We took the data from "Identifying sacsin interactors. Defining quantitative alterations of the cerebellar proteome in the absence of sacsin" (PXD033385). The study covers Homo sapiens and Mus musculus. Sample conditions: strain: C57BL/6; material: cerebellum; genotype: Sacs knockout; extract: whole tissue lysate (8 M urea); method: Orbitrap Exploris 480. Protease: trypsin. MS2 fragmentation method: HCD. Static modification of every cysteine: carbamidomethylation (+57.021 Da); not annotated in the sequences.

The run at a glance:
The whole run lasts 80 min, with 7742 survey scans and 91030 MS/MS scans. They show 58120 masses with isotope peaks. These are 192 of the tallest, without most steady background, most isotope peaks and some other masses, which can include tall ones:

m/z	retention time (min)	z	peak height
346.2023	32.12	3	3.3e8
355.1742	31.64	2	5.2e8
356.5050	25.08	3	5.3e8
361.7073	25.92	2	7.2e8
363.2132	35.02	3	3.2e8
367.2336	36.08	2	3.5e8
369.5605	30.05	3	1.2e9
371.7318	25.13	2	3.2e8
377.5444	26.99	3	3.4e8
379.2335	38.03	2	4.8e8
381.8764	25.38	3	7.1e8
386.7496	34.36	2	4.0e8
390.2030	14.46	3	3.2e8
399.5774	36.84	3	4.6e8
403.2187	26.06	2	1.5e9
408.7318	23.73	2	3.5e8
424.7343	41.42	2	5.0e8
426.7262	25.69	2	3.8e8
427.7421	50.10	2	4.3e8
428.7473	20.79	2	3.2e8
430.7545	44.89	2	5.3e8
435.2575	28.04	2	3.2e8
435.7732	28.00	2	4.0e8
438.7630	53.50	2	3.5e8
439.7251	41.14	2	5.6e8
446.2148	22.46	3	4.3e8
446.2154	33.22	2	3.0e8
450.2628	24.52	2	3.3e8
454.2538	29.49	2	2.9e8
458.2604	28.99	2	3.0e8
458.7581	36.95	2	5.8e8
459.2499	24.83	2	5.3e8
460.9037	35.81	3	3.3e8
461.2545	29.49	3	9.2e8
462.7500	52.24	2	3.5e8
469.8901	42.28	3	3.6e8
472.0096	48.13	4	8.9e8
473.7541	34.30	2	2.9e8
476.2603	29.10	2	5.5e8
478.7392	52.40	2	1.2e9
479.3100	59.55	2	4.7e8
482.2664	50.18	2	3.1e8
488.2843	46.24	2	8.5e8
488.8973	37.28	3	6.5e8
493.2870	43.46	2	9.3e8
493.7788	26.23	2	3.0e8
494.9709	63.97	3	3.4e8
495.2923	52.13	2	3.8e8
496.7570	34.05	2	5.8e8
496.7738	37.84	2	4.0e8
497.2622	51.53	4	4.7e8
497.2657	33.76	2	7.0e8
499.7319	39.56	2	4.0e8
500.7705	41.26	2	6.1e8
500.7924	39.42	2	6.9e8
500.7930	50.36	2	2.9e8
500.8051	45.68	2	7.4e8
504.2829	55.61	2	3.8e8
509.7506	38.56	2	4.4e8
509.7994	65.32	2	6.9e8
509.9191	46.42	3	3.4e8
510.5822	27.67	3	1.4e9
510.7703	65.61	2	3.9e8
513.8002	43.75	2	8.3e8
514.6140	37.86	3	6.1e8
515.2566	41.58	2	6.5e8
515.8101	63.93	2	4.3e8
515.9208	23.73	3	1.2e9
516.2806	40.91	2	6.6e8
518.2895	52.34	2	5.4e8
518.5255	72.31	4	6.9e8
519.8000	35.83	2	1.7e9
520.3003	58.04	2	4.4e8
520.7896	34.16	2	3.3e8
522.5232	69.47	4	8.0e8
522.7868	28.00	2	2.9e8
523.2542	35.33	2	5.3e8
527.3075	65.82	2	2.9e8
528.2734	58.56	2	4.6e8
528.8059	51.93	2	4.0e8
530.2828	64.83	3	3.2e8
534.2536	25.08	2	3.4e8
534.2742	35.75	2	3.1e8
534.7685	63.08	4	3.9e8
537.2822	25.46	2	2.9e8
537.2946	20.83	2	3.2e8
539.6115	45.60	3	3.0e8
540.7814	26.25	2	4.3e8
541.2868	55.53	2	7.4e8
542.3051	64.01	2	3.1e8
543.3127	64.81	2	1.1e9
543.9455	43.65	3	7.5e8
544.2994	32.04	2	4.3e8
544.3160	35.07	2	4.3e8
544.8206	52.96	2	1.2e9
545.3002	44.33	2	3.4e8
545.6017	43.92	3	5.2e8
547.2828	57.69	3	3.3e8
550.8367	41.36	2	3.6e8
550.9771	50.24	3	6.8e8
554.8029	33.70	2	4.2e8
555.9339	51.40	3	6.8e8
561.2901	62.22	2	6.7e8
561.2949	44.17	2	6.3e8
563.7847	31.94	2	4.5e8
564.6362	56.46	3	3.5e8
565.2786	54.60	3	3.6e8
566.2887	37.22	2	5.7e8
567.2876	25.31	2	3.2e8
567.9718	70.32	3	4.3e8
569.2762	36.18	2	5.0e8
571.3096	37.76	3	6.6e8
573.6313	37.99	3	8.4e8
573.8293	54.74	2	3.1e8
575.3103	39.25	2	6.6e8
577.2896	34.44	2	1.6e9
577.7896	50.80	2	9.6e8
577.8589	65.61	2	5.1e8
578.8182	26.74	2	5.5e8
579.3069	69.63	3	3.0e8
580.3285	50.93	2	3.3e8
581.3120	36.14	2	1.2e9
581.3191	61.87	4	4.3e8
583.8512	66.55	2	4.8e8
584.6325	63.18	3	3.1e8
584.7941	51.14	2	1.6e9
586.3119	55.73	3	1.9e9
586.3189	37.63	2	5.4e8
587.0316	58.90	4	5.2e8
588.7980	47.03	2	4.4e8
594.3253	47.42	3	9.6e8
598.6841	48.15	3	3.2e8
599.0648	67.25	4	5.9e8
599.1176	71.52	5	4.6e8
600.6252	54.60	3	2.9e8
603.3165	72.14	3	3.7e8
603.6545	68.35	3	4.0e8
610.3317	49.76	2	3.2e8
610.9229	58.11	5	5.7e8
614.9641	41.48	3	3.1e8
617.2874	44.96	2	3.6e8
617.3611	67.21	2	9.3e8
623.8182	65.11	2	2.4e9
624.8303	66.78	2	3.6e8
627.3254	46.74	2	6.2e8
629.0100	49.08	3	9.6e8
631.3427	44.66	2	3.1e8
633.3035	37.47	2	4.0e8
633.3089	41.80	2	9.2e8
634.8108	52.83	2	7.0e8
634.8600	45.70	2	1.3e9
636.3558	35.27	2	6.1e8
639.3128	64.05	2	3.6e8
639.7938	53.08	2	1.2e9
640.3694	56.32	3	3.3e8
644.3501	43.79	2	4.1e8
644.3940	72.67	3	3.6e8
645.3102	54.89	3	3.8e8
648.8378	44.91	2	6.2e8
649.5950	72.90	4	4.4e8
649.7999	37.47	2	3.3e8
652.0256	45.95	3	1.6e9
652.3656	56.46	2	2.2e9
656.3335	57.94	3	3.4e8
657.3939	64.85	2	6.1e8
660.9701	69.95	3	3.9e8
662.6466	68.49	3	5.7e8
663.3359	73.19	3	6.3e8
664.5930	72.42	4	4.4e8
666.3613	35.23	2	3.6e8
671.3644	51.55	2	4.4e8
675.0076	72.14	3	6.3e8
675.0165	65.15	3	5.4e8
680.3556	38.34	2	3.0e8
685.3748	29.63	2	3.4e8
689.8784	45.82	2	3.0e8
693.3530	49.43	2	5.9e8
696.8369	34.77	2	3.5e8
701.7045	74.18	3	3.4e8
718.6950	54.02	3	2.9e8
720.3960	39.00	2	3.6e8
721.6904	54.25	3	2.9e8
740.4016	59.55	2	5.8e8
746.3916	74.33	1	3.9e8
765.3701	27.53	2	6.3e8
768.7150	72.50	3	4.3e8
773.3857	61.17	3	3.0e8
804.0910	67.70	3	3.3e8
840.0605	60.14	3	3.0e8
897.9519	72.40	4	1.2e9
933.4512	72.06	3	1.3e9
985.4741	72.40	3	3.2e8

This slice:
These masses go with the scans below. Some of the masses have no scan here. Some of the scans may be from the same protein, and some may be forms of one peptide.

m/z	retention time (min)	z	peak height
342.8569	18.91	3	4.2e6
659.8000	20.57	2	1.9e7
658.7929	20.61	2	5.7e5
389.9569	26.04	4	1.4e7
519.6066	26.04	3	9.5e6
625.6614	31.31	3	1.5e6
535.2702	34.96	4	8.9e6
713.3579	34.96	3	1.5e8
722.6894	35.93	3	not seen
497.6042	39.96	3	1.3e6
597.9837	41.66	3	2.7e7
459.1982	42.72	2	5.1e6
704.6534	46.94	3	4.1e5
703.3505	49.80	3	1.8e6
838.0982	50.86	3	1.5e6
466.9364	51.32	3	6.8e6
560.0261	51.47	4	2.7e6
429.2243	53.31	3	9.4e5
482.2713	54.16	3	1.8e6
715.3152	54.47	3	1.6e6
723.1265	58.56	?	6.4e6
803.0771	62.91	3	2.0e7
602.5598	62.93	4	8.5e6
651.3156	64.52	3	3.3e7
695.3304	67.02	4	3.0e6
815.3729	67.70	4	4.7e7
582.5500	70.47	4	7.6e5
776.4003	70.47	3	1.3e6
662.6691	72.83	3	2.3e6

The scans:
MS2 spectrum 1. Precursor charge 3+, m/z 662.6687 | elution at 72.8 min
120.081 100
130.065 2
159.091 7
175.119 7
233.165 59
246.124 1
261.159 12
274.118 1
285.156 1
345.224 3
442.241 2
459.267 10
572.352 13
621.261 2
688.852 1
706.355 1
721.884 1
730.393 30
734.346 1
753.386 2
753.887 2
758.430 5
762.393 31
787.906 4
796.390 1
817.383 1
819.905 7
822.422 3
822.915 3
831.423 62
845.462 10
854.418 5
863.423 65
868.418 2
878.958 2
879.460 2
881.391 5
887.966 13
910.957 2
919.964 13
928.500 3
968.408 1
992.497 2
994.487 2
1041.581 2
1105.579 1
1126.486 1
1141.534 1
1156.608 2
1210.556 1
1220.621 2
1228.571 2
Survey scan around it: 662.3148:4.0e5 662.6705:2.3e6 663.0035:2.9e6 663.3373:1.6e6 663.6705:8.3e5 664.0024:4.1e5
Matched peaks:
120.081,immonium F
159.091,immonium W
175.119,y1
233.165,a2
246.124,SW-CO internal
261.159,b2
274.118,SW internal
285.156,ING internal
345.224,y3
442.241,y4-NH3
459.267,y4
572.352,y5
688.852,y11²⁺
730.393,y12-CH4SO²⁺
753.386,y12-H2O²⁺
753.887,y12-NH3²⁺
758.430,y6
762.393,y12²⁺
787.906,y13-CH4SO²⁺
819.905,y13²⁺
831.423,y14-CH4SO²⁺
845.462,y7
854.418,y14-H2O²⁺
863.423,y14²⁺
887.966,y15-CH4SO²⁺
910.957,y15-H2O²⁺
919.964,y15²⁺
928.500,y8-CH4SO
992.497,y8
1041.581,y9-CH4SO
1105.579,y9
1141.534,b9
1156.608,y10-CH4SO
1210.556,b10-H2O
1228.571,b10
Plausible peptides:
1. FLSDFRDLM(+15.99)SWINGIR, probability 0.99
From: Spectrin alpha chain, non-erythrocytic 1 (Sptan1, P16546)

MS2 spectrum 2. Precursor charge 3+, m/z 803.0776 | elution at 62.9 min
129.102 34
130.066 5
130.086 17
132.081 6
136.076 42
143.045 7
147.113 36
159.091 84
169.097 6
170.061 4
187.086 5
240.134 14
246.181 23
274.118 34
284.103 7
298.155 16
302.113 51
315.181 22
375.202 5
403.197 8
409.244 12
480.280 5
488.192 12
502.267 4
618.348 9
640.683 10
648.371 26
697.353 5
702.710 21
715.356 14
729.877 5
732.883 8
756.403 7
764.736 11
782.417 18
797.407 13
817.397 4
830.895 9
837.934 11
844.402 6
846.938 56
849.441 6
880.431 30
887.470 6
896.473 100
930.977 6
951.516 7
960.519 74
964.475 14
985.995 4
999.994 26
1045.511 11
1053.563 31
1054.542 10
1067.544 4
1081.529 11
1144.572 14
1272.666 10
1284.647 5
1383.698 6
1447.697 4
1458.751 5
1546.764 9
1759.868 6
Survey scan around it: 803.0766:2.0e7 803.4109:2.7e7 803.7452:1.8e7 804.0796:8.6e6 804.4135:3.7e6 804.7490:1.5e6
Matched peaks:
129.102,y1-H2O
130.086,y1-NH3
136.076,immonium Y
147.113,y1
159.091,immonium W
169.097,PA internal
240.134,PAA internal
246.181,y2
274.118,a2
284.103,b2-H2O
302.113,b2
315.181,WK internal
403.197,PAAY internal
409.244,y3
480.280,y4
488.192,b3
502.267,PAAYV internal
618.348,y11²⁺
640.683,y17³⁺
648.371,y6
702.710,y18³⁺
715.356,b5
732.883,y13²⁺
764.736,y19³⁺
782.417,y14²⁺
797.407,parent-NH3³⁺
830.895,b13²⁺
837.934,y15-H2O²⁺
844.402,b6
846.938,y15²⁺
880.431,b14²⁺
887.470,y16-H2O²⁺
896.473,y16²⁺
960.519,y17²⁺
964.475,b16²⁺
999.994,b17²⁺
1053.563,y18²⁺
1081.529,b18²⁺
1759.868,b14
Plausible peptides:
1. DWWKVEVNDRQGFVPAAYVK, probability 0.99
From: Spectrin alpha chain, non-erythrocytic 1 (Sptan1, P16546)

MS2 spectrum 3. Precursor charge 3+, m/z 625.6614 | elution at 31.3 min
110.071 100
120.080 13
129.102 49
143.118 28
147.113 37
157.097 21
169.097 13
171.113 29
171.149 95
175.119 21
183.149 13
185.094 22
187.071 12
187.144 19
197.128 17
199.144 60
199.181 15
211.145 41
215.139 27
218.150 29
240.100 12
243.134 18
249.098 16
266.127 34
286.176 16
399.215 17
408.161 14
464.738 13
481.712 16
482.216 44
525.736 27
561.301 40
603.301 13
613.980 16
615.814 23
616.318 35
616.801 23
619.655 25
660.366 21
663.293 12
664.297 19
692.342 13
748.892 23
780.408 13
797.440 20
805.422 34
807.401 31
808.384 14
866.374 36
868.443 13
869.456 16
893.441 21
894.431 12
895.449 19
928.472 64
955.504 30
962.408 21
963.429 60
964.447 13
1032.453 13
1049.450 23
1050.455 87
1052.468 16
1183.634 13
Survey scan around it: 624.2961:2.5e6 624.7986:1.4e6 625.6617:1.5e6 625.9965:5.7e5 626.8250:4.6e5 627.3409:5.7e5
Matched peaks:
110.071,immonium H
129.102,y1-H2O
147.113,y1
249.098,b2-NH3
266.127,b2
399.215,y6²⁺
619.655,parent-H2O³⁺
660.366,y5
692.342,y12²⁺
748.892,y13²⁺
780.408,y6-NH3
797.440,y6
805.422,y14²⁺
807.401,b7
808.384,b14²⁺
869.456,y15²⁺
955.504,y8
Plausible peptides:
1. HQLLEADISAHEDRLK, probability 0.99
From: Spectrin alpha chain, non-erythrocytic 1 (Sptan1, P16546)

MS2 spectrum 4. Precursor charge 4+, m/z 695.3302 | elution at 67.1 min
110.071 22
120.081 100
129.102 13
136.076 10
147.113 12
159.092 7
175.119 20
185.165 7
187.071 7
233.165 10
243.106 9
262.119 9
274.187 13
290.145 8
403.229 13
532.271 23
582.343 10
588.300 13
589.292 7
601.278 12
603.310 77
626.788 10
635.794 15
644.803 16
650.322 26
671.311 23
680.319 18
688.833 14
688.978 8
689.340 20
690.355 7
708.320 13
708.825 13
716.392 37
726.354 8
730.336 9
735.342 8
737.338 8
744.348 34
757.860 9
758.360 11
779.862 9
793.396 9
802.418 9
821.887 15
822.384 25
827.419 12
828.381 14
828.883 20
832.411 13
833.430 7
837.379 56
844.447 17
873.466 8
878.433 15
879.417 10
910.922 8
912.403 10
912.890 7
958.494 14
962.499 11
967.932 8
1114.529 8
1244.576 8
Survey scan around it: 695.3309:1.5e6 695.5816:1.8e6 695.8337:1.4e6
Matched peaks:
110.071,immonium H
120.081,immonium F
175.119,y1
187.071,DA internal
243.106,NQ internal
262.119,FN internal
290.145,y2
403.229,y3
532.271,y4
601.278,b11²⁺
603.310,y5
635.794,b12-H2O²⁺
644.803,b12²⁺
671.311,b13-H2O²⁺
680.319,b13²⁺
716.392,y6
735.342,b14-H2O²⁺
744.348,b14²⁺
779.862,b15²⁺
827.419,y7-NH3
828.381,b16-H2O²⁺
828.883,b16-H2O²⁺ M+1
837.379,b16²⁺
844.447,y7
910.922,b17²⁺
958.494,y8
967.932,b18²⁺
1114.529,b10
Plausible peptides:
1. EAHDAFRSSLSSAQADFNQLAELDR, probability 0.99
From: Spectrin alpha chain, non-erythrocytic 1 (Sptan1, P16546)

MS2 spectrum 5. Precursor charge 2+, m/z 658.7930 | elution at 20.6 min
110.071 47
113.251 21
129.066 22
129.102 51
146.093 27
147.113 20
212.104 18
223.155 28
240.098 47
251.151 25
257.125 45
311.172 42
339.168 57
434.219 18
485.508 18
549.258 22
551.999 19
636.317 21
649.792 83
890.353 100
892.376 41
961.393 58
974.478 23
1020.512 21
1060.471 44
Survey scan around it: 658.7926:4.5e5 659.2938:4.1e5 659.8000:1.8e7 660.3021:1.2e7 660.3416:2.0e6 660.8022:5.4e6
Matched peaks:
129.102,y1-H2O
147.113,y1
240.098,b2-NH3
257.125,b2
339.168,b3-NH3
434.219,y4
549.258,y5
649.792,parent-H2O²⁺
890.353,y8
961.393,y9
1060.471,y10
Plausible peptides:
1. QQVAPM(+15.99)D(-18.01)DETGK, probability 0.65
2. QQVAPM(+15.99)DD(-18.01)ETGK, probability 0.10
3. QQVAP(+15.99)MD(-18.01)DETGK, probability 0.10
Too few site-determining ions to place the modification firmly.
From: Spectrin alpha chain, non-erythrocytic 1 (Sptan1, P16546), if the peptide is right

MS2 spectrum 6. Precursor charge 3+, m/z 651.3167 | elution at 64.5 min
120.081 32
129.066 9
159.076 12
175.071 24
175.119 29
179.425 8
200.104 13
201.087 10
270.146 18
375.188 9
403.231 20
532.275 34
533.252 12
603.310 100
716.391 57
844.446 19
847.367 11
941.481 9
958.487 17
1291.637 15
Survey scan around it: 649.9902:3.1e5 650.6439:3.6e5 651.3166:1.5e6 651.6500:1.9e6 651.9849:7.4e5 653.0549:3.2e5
Against scan 4, the neutral mass is about 826.36 Da lighter. The peaks in common include that scan's y1, y3, y4, y5, y6, y7 and y8.
Matched peaks:
120.081,immonium F
159.076,SA internal
175.071,b2
175.119,y1
200.104,AQ internal
201.087,AE internal
270.146,b3-H2O
375.188,b4
403.231,y3
532.275,y4
533.252,b6
603.310,y5
716.391,y6
844.446,y7
847.367,b9
941.481,y8-NH3
958.487,y8
1291.637,y11
Plausible peptides:
1. SSLSSAQADFNQLAELDR, probability 0.99
From: Spectrin alpha chain, non-erythrocytic 1 (Sptan1, P16546)

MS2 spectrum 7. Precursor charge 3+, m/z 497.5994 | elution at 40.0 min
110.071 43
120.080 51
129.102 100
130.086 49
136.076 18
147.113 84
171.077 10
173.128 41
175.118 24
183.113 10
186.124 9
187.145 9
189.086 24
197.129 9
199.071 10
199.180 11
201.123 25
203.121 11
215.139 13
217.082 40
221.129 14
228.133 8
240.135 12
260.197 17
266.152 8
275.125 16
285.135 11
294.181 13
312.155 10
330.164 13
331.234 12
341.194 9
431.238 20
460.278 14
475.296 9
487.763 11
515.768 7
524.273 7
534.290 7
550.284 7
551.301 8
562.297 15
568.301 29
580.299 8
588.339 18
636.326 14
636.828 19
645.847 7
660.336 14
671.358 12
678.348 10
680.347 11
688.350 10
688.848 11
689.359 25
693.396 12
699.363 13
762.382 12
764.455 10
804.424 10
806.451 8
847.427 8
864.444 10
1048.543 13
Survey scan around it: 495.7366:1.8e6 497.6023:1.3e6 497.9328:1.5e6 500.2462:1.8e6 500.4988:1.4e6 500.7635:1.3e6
Matched peaks:
129.102,y1-H2O
130.086,y1-NH3
147.113,y1
173.128,a2
183.113,b2-H2O
201.123,b2
260.197,y2
312.155,b3-H2O
330.164,b3
331.234,y3
460.278,y4
515.768,y8-H2O²⁺
636.828,y10-H2O²⁺
645.847,y10²⁺
660.336,y5-H2O
678.348,y5
680.347,y11-H2O²⁺
689.359,y11²⁺
806.451,y6
1048.543,y8
Plausible peptides:
1. LSELNQKW(+31.99)EALK, probability 0.90
From: Spectrin alpha chain, non-erythrocytic 1 (Sptan1, P16546)

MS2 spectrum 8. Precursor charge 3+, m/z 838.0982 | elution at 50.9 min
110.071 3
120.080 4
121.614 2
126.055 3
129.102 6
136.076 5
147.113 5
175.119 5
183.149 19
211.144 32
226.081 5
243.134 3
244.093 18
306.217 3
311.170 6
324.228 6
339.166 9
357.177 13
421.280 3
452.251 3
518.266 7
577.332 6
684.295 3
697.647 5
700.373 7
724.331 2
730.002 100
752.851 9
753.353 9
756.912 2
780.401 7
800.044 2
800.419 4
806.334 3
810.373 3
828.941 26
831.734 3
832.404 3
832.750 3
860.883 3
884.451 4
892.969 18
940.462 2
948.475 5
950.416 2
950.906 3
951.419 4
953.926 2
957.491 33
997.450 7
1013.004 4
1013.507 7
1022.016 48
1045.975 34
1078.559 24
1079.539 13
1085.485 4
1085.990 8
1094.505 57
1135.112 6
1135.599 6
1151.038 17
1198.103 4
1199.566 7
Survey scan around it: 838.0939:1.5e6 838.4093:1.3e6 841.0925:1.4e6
Matched peaks:
175.119,y1
226.081,b2-H2O
244.093,b2
339.166,b3-H2O
357.177,b3
452.251,b4-H2O
518.266,y4
700.373,y12²⁺
756.912,y13²⁺
800.419,y14²⁺
828.941,y15²⁺
884.451,y16-NH3²⁺
892.969,y16²⁺
948.475,y17-H2O²⁺
957.491,y17²⁺
1013.004,y18-H2O²⁺
1013.507,y18-NH3²⁺
1022.016,y18²⁺
1078.559,y19²⁺
1135.112,y20²⁺
Plausible peptides:
1. ENLLEEQGSIALRQGQIDNQTR, probability 0.99
From: Spectrin alpha chain, non-erythrocytic 1 (Sptan1, P16546)

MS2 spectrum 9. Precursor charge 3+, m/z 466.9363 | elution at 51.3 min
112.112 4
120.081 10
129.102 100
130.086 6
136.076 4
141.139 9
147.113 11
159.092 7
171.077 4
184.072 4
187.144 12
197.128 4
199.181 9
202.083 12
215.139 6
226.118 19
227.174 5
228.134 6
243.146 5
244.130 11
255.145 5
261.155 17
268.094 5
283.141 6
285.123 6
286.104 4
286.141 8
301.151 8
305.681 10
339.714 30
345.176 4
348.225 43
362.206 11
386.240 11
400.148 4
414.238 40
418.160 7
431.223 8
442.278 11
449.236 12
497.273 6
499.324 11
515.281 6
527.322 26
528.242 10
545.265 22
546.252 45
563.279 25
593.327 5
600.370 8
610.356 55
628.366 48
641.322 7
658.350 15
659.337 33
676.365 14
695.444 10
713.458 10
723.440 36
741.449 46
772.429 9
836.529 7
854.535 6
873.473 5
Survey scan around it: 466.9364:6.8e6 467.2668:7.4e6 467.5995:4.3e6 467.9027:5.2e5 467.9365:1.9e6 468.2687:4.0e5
Matched peaks:
129.102,y1-H2O
130.086,y1-NH3
147.113,y1
184.072,NS-H2O internal
197.128,LT(-18.01) internal
199.181,IL-CO internal
202.083,NS internal
227.174,IL internal
228.134,LN internal
243.146,y2-H2O
244.130,y2-NH3
261.155,y2
283.141,b3-H2O
286.141,GDI internal
301.151,b3
305.681,b6²⁺
345.176,y3-NH3
362.206,y3
386.240,a4
414.238,b4
431.223,y4-H2O
449.236,y4
499.324,a5
527.322,b5
545.265,y5-H2O
546.252,y5-NH3
563.279,y5
593.327,b6-NH3
610.356,b6
658.350,y6-H2O
659.337,y6-NH3
676.365,y6
695.444,a7
723.440,b7
772.429,y7-NH3
836.529,b8
Plausible peptides:
1. KGDILT(-18.01)LLNSTNK, probability 0.65
2. KGDILTLLNS(-18.01)TNK, probability 0.10
Too few site-determining ions to place the modification firmly.
From: Spectrin alpha chain, non-erythrocytic 1 (Sptan1, P16546), if the peptide is right

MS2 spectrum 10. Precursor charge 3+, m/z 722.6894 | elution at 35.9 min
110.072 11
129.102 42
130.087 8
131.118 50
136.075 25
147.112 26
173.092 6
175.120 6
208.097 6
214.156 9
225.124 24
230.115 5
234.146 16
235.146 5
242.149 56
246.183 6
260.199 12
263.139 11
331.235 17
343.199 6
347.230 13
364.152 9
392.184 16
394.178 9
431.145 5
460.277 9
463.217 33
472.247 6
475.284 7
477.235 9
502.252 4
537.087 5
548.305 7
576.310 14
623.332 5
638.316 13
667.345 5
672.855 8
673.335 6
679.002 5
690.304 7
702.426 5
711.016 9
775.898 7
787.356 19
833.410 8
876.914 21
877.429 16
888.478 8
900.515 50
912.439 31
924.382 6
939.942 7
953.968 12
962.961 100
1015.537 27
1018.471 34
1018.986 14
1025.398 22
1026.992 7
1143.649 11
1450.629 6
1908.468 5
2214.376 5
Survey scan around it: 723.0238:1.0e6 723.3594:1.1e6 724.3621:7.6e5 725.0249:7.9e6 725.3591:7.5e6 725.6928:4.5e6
Matched peaks:
129.102,y1-H2O
130.087,y1-NH3
136.075,immonium Y
147.112,y1
173.092,TA internal
214.156,a2
225.124,b2-NH3
230.115,QT internal
234.146,y2
242.149,b2
343.199,b3
347.230,y3
475.284,y4
702.426,y6
775.898,y13²⁺
833.410,y14²⁺
876.914,y15²⁺
900.515,y8
912.439,y16²⁺
953.968,y17-H2O²⁺
962.961,y17²⁺
1015.537,y9
1018.471,y18-NH3²⁺
1026.992,y18²⁺
1143.649,y10
Plausible peptides:
1. LQTASDES(+27.99)YKDPTNIQLSK, probability 0.85
From: a variant or close relative of Spectrin alpha chain, non-erythrocytic 1 (Sptan1, P16546)

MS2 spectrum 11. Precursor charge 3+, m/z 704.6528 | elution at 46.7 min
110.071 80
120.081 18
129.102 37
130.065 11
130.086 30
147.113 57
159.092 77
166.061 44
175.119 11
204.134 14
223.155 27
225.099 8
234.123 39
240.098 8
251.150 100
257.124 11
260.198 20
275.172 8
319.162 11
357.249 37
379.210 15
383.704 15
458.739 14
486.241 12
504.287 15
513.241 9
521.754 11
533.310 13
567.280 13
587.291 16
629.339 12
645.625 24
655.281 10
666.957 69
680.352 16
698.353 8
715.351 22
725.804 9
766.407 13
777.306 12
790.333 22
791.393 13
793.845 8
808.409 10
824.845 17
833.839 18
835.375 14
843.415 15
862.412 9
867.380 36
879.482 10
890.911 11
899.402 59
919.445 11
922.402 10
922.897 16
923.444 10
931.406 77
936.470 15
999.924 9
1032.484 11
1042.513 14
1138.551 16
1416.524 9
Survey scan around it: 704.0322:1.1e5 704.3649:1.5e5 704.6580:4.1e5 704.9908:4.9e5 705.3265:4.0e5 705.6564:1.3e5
Matched peaks:
110.071,immonium H
120.081,immonium F
129.102,y1-H2O
130.086,y1-NH3
147.113,y1
159.092,immonium W
223.155,a2
251.150,b2
260.198,y2
379.210,b3
533.310,y4
666.957,y15³⁺
725.804,b11²⁺
790.333,b12²⁺
791.393,y6
793.845,y12²⁺
824.845,b13-H2O²⁺
833.839,b13²⁺
835.375,y13-CH4SO²⁺
867.380,y13²⁺
899.402,y14-CH4SO²⁺
922.402,y14-H2O²⁺
922.897,y14-NH3²⁺
931.406,y14²⁺
999.924,y15²⁺
Plausible peptides:
1. LHQFFRDM(+15.99)DDEESWIK, probability 0.99
From: Spectrin alpha chain, non-erythrocytic 1 (Sptan1, P16546)

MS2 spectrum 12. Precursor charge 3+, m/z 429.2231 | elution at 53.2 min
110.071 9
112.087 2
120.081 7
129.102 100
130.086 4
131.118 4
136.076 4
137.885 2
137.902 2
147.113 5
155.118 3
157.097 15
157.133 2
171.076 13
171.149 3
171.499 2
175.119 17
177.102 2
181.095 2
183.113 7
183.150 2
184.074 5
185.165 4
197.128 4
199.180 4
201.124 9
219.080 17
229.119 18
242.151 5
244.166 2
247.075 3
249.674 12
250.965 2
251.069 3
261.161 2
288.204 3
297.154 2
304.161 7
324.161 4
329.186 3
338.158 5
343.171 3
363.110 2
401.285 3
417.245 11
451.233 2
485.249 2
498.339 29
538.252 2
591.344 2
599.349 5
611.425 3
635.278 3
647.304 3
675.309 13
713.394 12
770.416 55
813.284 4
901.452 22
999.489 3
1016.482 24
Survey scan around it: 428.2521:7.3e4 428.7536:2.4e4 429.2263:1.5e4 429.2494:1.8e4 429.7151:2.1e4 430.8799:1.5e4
Matched peaks:
112.087,immonium R-NH3
129.102,a2
155.118,S(-18.01)L-CO internal
157.097,b2
175.119,y1
183.113,S(-18.01)L internal
201.124,ID-CO internal
219.080,DM-CO internal
229.119,ID internal
247.075,DM internal
297.154,NS(-18.01)L internal
304.161,y2
417.245,y3
451.233,y8²⁺
599.349,y5
713.394,y6
770.416,y7
901.452,y8
1016.482,y9
Plausible peptides:
1. GVIDMGNS(-18.01)LIER, probability 0.90
From: Spectrin alpha chain, non-erythrocytic 1 (Sptan1, P16546)

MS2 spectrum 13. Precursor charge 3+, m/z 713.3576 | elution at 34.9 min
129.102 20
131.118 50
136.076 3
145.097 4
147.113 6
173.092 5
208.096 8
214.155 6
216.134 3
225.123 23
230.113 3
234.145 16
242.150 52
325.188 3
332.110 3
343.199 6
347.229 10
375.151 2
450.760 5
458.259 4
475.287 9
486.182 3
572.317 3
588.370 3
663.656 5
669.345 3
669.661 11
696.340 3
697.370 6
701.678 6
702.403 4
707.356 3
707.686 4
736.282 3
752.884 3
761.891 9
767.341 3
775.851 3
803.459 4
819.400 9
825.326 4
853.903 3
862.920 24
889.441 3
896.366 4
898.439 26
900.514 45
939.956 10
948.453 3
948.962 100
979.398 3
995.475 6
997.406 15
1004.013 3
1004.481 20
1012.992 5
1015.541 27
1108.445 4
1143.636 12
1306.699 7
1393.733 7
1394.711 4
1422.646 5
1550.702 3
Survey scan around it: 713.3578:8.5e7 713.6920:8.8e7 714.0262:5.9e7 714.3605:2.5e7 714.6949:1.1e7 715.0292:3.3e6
Against scan 10, this peptide measures about 28.00 Da lighter. Shared peaks include that scan's b3, y1, y2, y3, y4, y8, y9 and y10. Shifted by that mass, divided by the ion's charge: scan 10's y13²⁺ to 761.891, y14²⁺ to 819.400, y15²⁺ to 862.920, y16²⁺ to 898.439, y17²⁺ to 948.962.
Matched peaks:
129.102,y1-H2O
136.076,immonium Y
145.097,TA-CO internal
147.113,y1
173.092,TA internal
214.155,a2
216.134,y2-H2O
225.123,b2-NH3
230.113,QT internal
234.145,y2
242.150,b2
325.188,b3-H2O
332.110,SDE internal
343.199,b3
347.229,y3
375.151,TASD internal
450.760,y8²⁺
458.259,y4-NH3
475.287,y4
572.317,y10²⁺
588.370,y5
697.370,y12²⁺
707.356,parent-H2O³⁺
707.686,parent-NH3³⁺
752.884,y13-H2O²⁺
761.891,y13²⁺
767.341,b14-NH3²⁺
775.851,b14²⁺
803.459,y7
819.400,y14²⁺
862.920,y15²⁺
889.441,y16-H2O²⁺
898.439,y16²⁺
900.514,y8
939.956,y17-H2O²⁺
948.962,y17²⁺
1004.481,y18-NH3²⁺
1012.992,y18²⁺
1015.541,y9
1143.636,y10
1306.699,y11
1393.733,y12
1550.702,b14
Plausible peptides:
1. LQTASDESYKDPTNIQLSK, probability 0.99
From: a variant or close relative of Spectrin alpha chain, non-erythrocytic 1 (Sptan1, P16546)

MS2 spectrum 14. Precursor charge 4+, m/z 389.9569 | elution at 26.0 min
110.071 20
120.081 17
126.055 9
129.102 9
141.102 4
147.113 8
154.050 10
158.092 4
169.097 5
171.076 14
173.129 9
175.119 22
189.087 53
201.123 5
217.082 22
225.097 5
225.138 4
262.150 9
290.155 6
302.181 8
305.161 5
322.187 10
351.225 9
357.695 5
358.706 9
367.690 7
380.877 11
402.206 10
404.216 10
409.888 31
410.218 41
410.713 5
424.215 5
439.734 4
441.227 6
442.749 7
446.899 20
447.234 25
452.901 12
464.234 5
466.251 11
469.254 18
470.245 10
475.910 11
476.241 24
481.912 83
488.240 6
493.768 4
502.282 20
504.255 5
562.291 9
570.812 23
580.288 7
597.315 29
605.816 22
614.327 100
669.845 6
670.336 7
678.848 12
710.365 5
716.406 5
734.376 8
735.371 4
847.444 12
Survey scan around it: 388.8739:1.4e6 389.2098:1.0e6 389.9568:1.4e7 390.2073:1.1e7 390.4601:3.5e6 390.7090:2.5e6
Matched peaks:
110.071,immonium H
120.081,immonium F
158.092,y1-NH3
173.129,a2
175.119,y1
189.087,SE-CO internal
201.123,b2
217.082,SE internal
225.097,SH internal
305.161,y2-NH3
322.187,y2
367.690,y5²⁺
380.877,y8³⁺
409.888,y9³⁺
410.218,y9³⁺ M+1
452.901,y10³⁺
469.254,y3
481.912,y11³⁺
493.768,y7-NH3²⁺
502.282,y7²⁺
570.812,y8²⁺
580.288,y4-NH3
597.315,y4
605.816,y9-NH3²⁺
614.327,y9²⁺
669.845,y10-H2O²⁺
670.336,y10-NH3²⁺
678.848,y10²⁺
734.376,y5
Plausible peptides:
1. LSESHRLHQFFR, probability 0.99
From: Spectrin alpha chain, non-erythrocytic 1 (Sptan1, P16546)

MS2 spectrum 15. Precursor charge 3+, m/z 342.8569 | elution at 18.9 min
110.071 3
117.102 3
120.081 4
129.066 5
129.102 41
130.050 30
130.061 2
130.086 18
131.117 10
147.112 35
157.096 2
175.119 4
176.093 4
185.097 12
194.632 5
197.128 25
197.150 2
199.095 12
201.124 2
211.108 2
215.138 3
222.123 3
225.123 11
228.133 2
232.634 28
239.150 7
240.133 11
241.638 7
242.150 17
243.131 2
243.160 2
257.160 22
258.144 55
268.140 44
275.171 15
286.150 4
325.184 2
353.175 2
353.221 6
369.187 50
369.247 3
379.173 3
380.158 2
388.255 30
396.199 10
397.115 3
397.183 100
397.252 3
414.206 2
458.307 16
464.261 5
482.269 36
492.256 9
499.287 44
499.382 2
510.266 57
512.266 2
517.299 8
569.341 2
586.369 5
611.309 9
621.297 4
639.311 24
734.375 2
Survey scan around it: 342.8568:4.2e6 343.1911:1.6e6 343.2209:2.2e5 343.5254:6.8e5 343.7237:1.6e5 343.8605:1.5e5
Matched peaks:
129.102,y1-H2O
130.086,y1-NH3
147.112,y1
194.632,y3²⁺
197.128,E(-18.01)L-CO internal
199.095,b3²⁺
215.138,LE-CO internal
225.123,E(-18.01)L internal
242.150,LQ internal
243.131,LE internal
257.160,y2-H2O
258.144,y2-NH3
268.140,b2-H2O
275.171,y2
286.150,b2
369.187,a3
379.173,b3-H2O
380.158,b3-NH3
388.255,y3
397.183,b3
482.269,a4
492.256,b4-H2O
499.287,y4-H2O
510.266,b4
517.299,y4
621.297,b5-H2O
639.311,b5
Plausible peptides:
1. ERE(-18.01)LELQK, probability 0.75
2. E(-18.01)RELELQK, probability 0.10
Too few site-determining ions to place the modification firmly.
From: Spectrin alpha chain, non-erythrocytic 1 (Sptan1, P16546)

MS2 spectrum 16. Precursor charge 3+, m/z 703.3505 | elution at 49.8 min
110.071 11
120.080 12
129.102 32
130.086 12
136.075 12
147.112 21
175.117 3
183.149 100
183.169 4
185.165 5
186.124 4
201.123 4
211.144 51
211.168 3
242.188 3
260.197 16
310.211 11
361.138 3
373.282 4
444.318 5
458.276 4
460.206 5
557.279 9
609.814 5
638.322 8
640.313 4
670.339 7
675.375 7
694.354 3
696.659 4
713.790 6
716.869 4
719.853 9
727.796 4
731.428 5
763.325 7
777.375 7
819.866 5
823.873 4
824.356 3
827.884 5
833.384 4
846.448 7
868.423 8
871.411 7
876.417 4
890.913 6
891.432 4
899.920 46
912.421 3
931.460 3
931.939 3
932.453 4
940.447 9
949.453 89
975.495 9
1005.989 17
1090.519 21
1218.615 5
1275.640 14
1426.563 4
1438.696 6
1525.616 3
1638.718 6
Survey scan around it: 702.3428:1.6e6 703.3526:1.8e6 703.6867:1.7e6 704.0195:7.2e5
Matched peaks:
129.102,y1-H2O
130.086,y1-NH3
136.075,immonium Y
147.112,y1
183.149,a2
186.124,GK internal
211.144,b2
242.188,y2-H2O
260.197,y2
310.211,b3
373.282,y3
444.318,y4
609.814,y11²⁺
638.322,y12²⁺
670.339,b7
719.853,y13²⁺
731.428,y7
777.375,y14²⁺
823.873,b16-H2O²⁺
824.356,b16-NH3²⁺
827.884,y15²⁺
846.448,y8
871.411,y16²⁺
890.913,y17-H2O²⁺
899.920,y17²⁺
940.447,y18-H2O²⁺
949.453,y18²⁺
975.495,y9
1005.989,y19²⁺
1090.519,y10
1218.615,y11
1275.640,y12
1438.696,y13
Plausible peptides:
1. PIVGSTDYGKDEDSAEALLK, probability 0.99
From: Spectrin alpha chain, non-erythrocytic 1 (Sptan1, P16546)

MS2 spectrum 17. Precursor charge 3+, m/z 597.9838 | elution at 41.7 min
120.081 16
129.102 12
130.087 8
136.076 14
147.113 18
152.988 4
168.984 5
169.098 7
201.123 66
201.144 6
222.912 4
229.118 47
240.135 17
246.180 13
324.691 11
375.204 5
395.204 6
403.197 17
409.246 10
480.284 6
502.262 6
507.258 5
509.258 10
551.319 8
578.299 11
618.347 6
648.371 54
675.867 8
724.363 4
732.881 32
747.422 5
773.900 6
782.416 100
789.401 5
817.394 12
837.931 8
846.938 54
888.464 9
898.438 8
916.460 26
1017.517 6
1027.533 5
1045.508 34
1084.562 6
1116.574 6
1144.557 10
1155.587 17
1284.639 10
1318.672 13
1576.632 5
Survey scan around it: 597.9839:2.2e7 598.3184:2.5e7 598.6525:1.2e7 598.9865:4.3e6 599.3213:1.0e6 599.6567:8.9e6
Relative to scan 2, the neutral mass is about 615.28 Da lighter. The peaks in common include that scan's y2, y3, y4, y6, y11²⁺, y13²⁺, y14²⁺ and y15²⁺. Shifted by that mass, divided by the ion's charge: scan 2's b6 to 229.118 (b2 here), b18²⁺ to 773.900 (b14²⁺ here).
Matched peaks:
120.081,immonium F
129.102,y1-H2O
130.087,y1-NH3
136.076,immonium Y
147.113,y1
169.098,PA internal
201.123,a2
229.118,b2
240.135,PAA internal
246.180,y2
324.691,y6²⁺
403.197,PAAY internal
409.246,y3
480.284,y4
551.319,y5
618.347,y11²⁺
648.371,y6
675.867,y12²⁺
724.363,y13-NH3²⁺
732.881,y13²⁺
773.900,b14²⁺
782.416,y14²⁺
837.931,y15-H2O²⁺
846.938,y15²⁺
898.438,b8
1017.517,a9
1045.508,b9
1116.574,a10
1144.557,b10
Plausible peptides:
1. VEVNDRQGFVPAAYVK, probability 0.99
From: Spectrin alpha chain, non-erythrocytic 1 (Sptan1, P16546)

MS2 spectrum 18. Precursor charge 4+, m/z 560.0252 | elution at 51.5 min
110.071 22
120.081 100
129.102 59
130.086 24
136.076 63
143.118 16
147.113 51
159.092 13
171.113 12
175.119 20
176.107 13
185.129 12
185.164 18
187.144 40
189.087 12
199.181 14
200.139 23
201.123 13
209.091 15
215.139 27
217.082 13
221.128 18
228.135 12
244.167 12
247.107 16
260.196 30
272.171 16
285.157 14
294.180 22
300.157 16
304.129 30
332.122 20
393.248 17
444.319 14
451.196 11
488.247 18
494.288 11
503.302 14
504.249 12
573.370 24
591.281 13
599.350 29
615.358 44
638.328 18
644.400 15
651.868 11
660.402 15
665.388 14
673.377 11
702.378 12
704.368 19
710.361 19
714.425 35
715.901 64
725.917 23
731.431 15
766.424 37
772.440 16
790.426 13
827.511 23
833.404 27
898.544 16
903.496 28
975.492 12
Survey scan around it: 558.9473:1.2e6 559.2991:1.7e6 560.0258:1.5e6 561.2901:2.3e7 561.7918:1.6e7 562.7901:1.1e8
Against scan 16, this peptide measures about 129.04 Da heavier. Shared peaks include that scan's y1, y2, y4, y7, y9 and y12²⁺.
Matched peaks:
129.102,y1-H2O
130.086,y1-NH3
136.076,immonium Y
147.113,y1
187.144,y3²⁺
209.091,b2-H2O
260.196,y2
444.319,y4
488.247,y9²⁺
638.328,y12²⁺
644.400,y6
731.431,y7
975.492,y9
Plausible peptides:
1. EPIVGSTDYGKDEDSAEALLK, probability 0.90
From: Spectrin alpha chain, non-erythrocytic 1 (Sptan1, P16546)

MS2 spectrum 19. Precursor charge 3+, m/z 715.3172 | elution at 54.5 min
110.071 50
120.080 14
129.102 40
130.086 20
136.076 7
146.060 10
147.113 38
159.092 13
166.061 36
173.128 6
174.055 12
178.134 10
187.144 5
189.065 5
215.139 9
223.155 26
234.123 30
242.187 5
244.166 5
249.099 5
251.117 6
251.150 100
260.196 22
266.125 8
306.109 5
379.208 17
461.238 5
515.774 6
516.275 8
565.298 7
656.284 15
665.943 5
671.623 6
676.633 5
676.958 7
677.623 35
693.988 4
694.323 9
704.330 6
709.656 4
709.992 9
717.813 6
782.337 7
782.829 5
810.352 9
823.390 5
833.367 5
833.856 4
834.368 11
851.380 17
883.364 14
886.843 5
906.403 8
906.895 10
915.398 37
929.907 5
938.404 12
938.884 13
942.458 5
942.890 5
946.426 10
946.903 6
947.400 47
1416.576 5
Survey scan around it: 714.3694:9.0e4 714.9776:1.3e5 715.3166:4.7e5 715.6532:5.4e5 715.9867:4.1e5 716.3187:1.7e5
Relative to scan 11, the neutral mass is about 31.99 Da heavier. Shared peaks include that scan's b2, b3, y1 and y2. Moved by the same mass, divided by the ion's charge: that scan's y4 to 565.298, y6 to 823.390, y13²⁺ to 883.364, y14²⁺ to 947.400, y15³⁺ to 677.623.
Matched peaks:
110.071,immonium H
120.080,immonium F
129.102,y1-H2O
130.086,y1-NH3
147.113,y1
159.092,immonium W
223.155,a2
242.187,y2-H2O
251.150,b2
260.196,y2
266.125,HQ internal
306.109,SW(+31.99) internal
379.208,b3
461.238,y3-NH3
565.298,y4
677.623,y15³⁺
693.988,parent-CH4SO³⁺
694.323,parent-CH4SO³⁺ M+1
823.390,y6
883.364,y13²⁺
915.398,y14-CH4SO²⁺
938.404,y7
938.884,y14-NH3²⁺
947.400,y14²⁺
Plausible peptides:
1. LHQFFRDM(+15.99)DDEESW(+31.99)IK, probability 0.90
From: Spectrin alpha chain, non-erythrocytic 1 (Sptan1, P16546)

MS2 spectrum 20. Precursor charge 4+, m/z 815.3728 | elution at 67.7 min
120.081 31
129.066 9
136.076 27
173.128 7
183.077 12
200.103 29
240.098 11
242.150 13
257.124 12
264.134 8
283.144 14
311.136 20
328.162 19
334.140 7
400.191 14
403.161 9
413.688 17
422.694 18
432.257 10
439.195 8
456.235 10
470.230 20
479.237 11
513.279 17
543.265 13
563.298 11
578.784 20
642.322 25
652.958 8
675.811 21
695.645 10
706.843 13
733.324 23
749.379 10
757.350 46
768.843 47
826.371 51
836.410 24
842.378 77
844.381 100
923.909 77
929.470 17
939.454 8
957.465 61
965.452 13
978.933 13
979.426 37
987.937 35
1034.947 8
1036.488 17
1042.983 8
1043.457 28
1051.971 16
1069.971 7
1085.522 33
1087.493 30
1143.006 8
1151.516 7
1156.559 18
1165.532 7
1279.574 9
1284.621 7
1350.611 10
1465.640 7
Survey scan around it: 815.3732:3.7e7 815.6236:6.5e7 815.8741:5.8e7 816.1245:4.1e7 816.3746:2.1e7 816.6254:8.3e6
Matched peaks:
120.081,immonium F
136.076,immonium Y
200.103,QA internal
242.150,LQ internal
257.124,QQ internal
328.162,QAQ internal
334.140,FAD internal
400.191,b3
403.161,ESW internal
413.688,b7-H2O²⁺
422.694,b7²⁺
432.257,y3
439.195,QYF internal
470.230,b8-H2O²⁺
479.237,b8²⁺
513.279,b4
543.265,b9²⁺
563.298,y4
578.784,b10²⁺
642.322,b5
675.811,y11²⁺
706.843,b12²⁺
733.324,y12²⁺
749.379,y5
757.350,b6
768.843,y13²⁺
826.371,b7-H2O
836.410,y6
842.378,y14²⁺
844.381,b7
923.909,y15²⁺
929.470,a8
939.454,b8-H2O
957.465,b8
965.452,y7
978.933,y16-H2O²⁺
979.426,y16-NH3²⁺
987.937,y16²⁺
1036.488,y8
1043.457,y17-NH3²⁺
1051.971,y17²⁺
1085.522,b9
1087.493,y18²⁺
1143.006,y19-NH3²⁺
1151.516,y19²⁺
1156.559,b10
1165.532,y9
1279.574,y10
1284.621,b11
1350.611,y11
1465.640,y12
Plausible peptides:
1. RQDLEDSLQAQQYFADANEAESWMREK, probability 0.99
From: Spectrin alpha chain, non-erythrocytic 1 (Sptan1, P16546)

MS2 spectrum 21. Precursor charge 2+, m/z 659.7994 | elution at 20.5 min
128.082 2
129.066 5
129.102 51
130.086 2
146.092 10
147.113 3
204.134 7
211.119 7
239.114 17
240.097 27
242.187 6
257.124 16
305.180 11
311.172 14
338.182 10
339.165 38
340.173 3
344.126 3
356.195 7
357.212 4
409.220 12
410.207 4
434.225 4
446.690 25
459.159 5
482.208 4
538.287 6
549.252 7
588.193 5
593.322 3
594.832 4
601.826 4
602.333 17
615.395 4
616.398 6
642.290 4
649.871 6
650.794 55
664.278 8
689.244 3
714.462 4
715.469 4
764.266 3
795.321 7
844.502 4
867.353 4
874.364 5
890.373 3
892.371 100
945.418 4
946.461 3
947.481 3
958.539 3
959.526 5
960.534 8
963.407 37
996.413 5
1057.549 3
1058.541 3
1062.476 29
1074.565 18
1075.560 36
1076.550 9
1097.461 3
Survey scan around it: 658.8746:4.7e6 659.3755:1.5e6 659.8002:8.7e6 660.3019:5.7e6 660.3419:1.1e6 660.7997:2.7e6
Matched peaks:
129.102,y1-H2O
130.086,y1-NH3
147.113,y1
204.134,y2
239.114,b2-H2O
240.097,b2-NH3
257.124,b2
305.180,y3
338.182,b3-H2O
339.165,b3-NH3
344.126,PMD internal
356.195,b3
409.220,b4-H2O
410.207,b4-NH3
434.225,y4
446.690,y8²⁺
482.208,y9²⁺
549.252,y5
588.193,PMDDE internal
650.794,parent-H2O²⁺
664.278,y6
689.244,PMDDET internal
795.321,y7
874.364,y8-H2O
892.371,y8
963.407,y9
996.413,b9-H2O
1062.476,y10
1097.461,b10-H2O
Plausible peptides:
1. QQVAPMDDETGK, probability 0.99
From: Spectrin alpha chain, non-erythrocytic 1 (Sptan1, P16546)

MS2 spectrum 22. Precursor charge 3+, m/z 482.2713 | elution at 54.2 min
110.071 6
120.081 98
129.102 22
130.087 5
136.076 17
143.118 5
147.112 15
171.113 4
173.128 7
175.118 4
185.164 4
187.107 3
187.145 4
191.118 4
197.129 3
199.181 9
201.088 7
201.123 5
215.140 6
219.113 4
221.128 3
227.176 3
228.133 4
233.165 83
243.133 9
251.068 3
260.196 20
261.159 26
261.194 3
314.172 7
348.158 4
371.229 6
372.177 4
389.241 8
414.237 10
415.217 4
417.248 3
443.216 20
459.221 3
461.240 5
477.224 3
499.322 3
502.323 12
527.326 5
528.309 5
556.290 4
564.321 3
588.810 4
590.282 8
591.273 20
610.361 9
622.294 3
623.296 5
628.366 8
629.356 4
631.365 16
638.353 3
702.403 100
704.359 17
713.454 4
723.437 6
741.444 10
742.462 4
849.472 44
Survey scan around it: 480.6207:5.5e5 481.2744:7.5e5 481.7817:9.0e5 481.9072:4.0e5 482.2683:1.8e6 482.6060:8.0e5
Matched peaks:
129.102,y1-H2O
130.087,y1-NH3
147.112,y1
261.159,y2
371.229,b7²⁺
414.237,b4
459.221,y4-H2O
477.224,y4
499.322,a5
527.326,b5
528.309,b10²⁺
564.321,y10-NH3²⁺
591.273,y5
610.361,b6-H2O
628.366,b6
704.359,y6
713.454,a7
723.437,b7-H2O
741.444,b7
Plausible peptides:
1. KGDILTLLNST(+27.99)NK, probability 0.45
2. KGDILTLLNS(+27.99)TNK, probability 0.45
Too few site-determining ions to place the modification firmly.
From: Spectrin alpha chain, non-erythrocytic 1 (Sptan1, P16546)

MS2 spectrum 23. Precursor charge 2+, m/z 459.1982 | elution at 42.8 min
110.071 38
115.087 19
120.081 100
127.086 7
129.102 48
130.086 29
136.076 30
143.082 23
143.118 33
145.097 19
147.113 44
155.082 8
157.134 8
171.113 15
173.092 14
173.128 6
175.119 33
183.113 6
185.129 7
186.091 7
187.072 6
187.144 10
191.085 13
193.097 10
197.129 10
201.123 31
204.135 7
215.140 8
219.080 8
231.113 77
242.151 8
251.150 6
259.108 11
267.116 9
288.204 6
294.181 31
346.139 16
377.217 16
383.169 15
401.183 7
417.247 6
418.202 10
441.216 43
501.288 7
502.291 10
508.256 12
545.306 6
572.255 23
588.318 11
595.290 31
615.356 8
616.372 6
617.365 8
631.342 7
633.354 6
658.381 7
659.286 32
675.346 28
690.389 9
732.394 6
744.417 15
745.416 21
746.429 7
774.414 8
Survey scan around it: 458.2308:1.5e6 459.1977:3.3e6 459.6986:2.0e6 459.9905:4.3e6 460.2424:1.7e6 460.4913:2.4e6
Matched peaks:
120.081,immonium F
129.102,y1-H2O
130.086,y1-NH3
147.113,y1
231.113,a2
259.108,b2
294.181,y2
346.139,b3
377.217,y3-CH4SO
441.216,y3
508.256,y4-CH4SO
572.255,y4
595.290,y5-CH4SO
659.286,y5
Plausible peptides:
1. (-18.01)-EFSMM(+15.99)FK, probability 0.70
From: Spectrin alpha chain, non-erythrocytic 1 (Sptan1, P16546), if the peptide is right

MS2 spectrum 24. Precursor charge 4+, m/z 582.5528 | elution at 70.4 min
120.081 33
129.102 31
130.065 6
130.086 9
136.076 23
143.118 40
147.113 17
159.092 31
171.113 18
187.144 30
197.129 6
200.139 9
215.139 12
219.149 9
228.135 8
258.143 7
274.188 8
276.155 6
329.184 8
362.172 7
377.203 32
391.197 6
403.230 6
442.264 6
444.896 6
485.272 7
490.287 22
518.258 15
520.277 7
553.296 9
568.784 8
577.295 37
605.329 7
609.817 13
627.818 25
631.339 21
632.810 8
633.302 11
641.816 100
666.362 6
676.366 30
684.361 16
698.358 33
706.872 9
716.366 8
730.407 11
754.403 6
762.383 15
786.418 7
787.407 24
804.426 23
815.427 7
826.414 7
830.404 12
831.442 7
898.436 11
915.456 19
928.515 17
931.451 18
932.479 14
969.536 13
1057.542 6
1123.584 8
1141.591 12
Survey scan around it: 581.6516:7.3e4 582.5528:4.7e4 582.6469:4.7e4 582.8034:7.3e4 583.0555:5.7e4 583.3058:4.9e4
Matched peaks:
120.081,immonium F
129.102,y1-H2O
130.086,y1-NH3
147.113,y1
159.092,immonium W
258.143,y2-H2O
276.155,y2
377.203,y3
490.287,y4
520.277,b8²⁺
568.784,b9-NH3²⁺
577.295,b9²⁺
632.810,b10-H2O²⁺
633.302,b10-NH3²⁺
641.816,b10²⁺
676.366,y5
698.358,b11²⁺
762.383,b12²⁺
786.418,y6-H2O
804.426,y6
826.414,b13²⁺
915.456,y7-NH3
932.479,y7
Plausible peptides:
1. KFM(+15.99)LFREANELQQWITEK, probability 0.99
From: Spectrin alpha chain, non-erythrocytic 1 (Sptan1, P16546)
Apparently also in the isolation window: TINLYPLTNYTFGTK (3+, m/z 582.64): b2 215.139, b3 329.184, b4 442.264, y5 553.296, b5 605.329, y6 716.366, y7 830.404, y8 931.451, y10 1141.591

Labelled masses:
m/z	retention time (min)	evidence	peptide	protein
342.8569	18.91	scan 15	ERE(-18.01)LELQK (site uncertain)	Sptan1
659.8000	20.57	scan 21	QQVAPMDDETGK	Sptan1
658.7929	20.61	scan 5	QQVAPM(+15.99)D(-18.01)DETGK (uncertain)	Sptan1, if the peptide is right
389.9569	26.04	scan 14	LSESHRLHQFFR	Sptan1
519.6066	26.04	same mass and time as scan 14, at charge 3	LSESHRLHQFFR	Sptan1
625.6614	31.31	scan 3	HQLLEADISAHEDRLK	Sptan1
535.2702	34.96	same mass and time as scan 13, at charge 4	LQTASDESYKDPTNIQLSK	a variant or close relative of Sptan1
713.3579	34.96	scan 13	LQTASDESYKDPTNIQLSK	a variant or close relative of Sptan1
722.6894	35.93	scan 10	LQTASDES(+27.99)YKDPTNIQLSK	a variant or close relative of Sptan1
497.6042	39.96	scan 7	LSELNQKW(+31.99)EALK	Sptan1
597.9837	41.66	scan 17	VEVNDRQGFVPAAYVK	Sptan1
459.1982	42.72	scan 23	(-18.01)-EFSMM(+15.99)FK (uncertain)	Sptan1, if the peptide is right
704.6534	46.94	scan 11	LHQFFRDM(+15.99)DDEESWIK	Sptan1
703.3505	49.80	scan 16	PIVGSTDYGKDEDSAEALLK	Sptan1
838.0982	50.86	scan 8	ENLLEEQGSIALRQGQIDNQTR	Sptan1
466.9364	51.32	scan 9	KGDILT(-18.01)LLNSTNK (uncertain)	Sptan1, if the peptide is right
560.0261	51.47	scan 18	EPIVGSTDYGKDEDSAEALLK	Sptan1
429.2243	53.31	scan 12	GVIDMGNS(-18.01)LIER	Sptan1
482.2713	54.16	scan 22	KGDILTLLNST(+27.99)NK (site uncertain)	Sptan1
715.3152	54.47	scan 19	LHQFFRDM(+15.99)DDEESW(+31.99)IK	Sptan1
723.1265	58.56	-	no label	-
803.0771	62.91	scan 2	DWWKVEVNDRQGFVPAAYVK	Sptan1
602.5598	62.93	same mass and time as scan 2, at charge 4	DWWKVEVNDRQGFVPAAYVK	Sptan1
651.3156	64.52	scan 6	SSLSSAQADFNQLAELDR	Sptan1
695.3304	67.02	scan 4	EAHDAFRSSLSSAQADFNQLAELDR	Sptan1
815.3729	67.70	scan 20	RQDLEDSLQAQQYFADANEAESWMREK	Sptan1
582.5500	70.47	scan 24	KFM(+15.99)LFREANELQQWITEK	Sptan1
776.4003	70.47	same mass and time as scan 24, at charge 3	KFM(+15.99)LFREANELQQWITEK	Sptan1
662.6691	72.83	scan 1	FLSDFRDLM(+15.99)SWINGIR	Sptan1

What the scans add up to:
- Scans 1, 2, 3, 4, 6, 7, 8, 10, 11, 12, 13, 14, 15, 16, 17, 18, 19, 20, 21, 22 and 24: 19 peptides of Spectrin alpha chain, non-erythrocytic 1 (Sptan1, P16546) or of its close relatives. Scans 5, 9 and 23 may belong here too.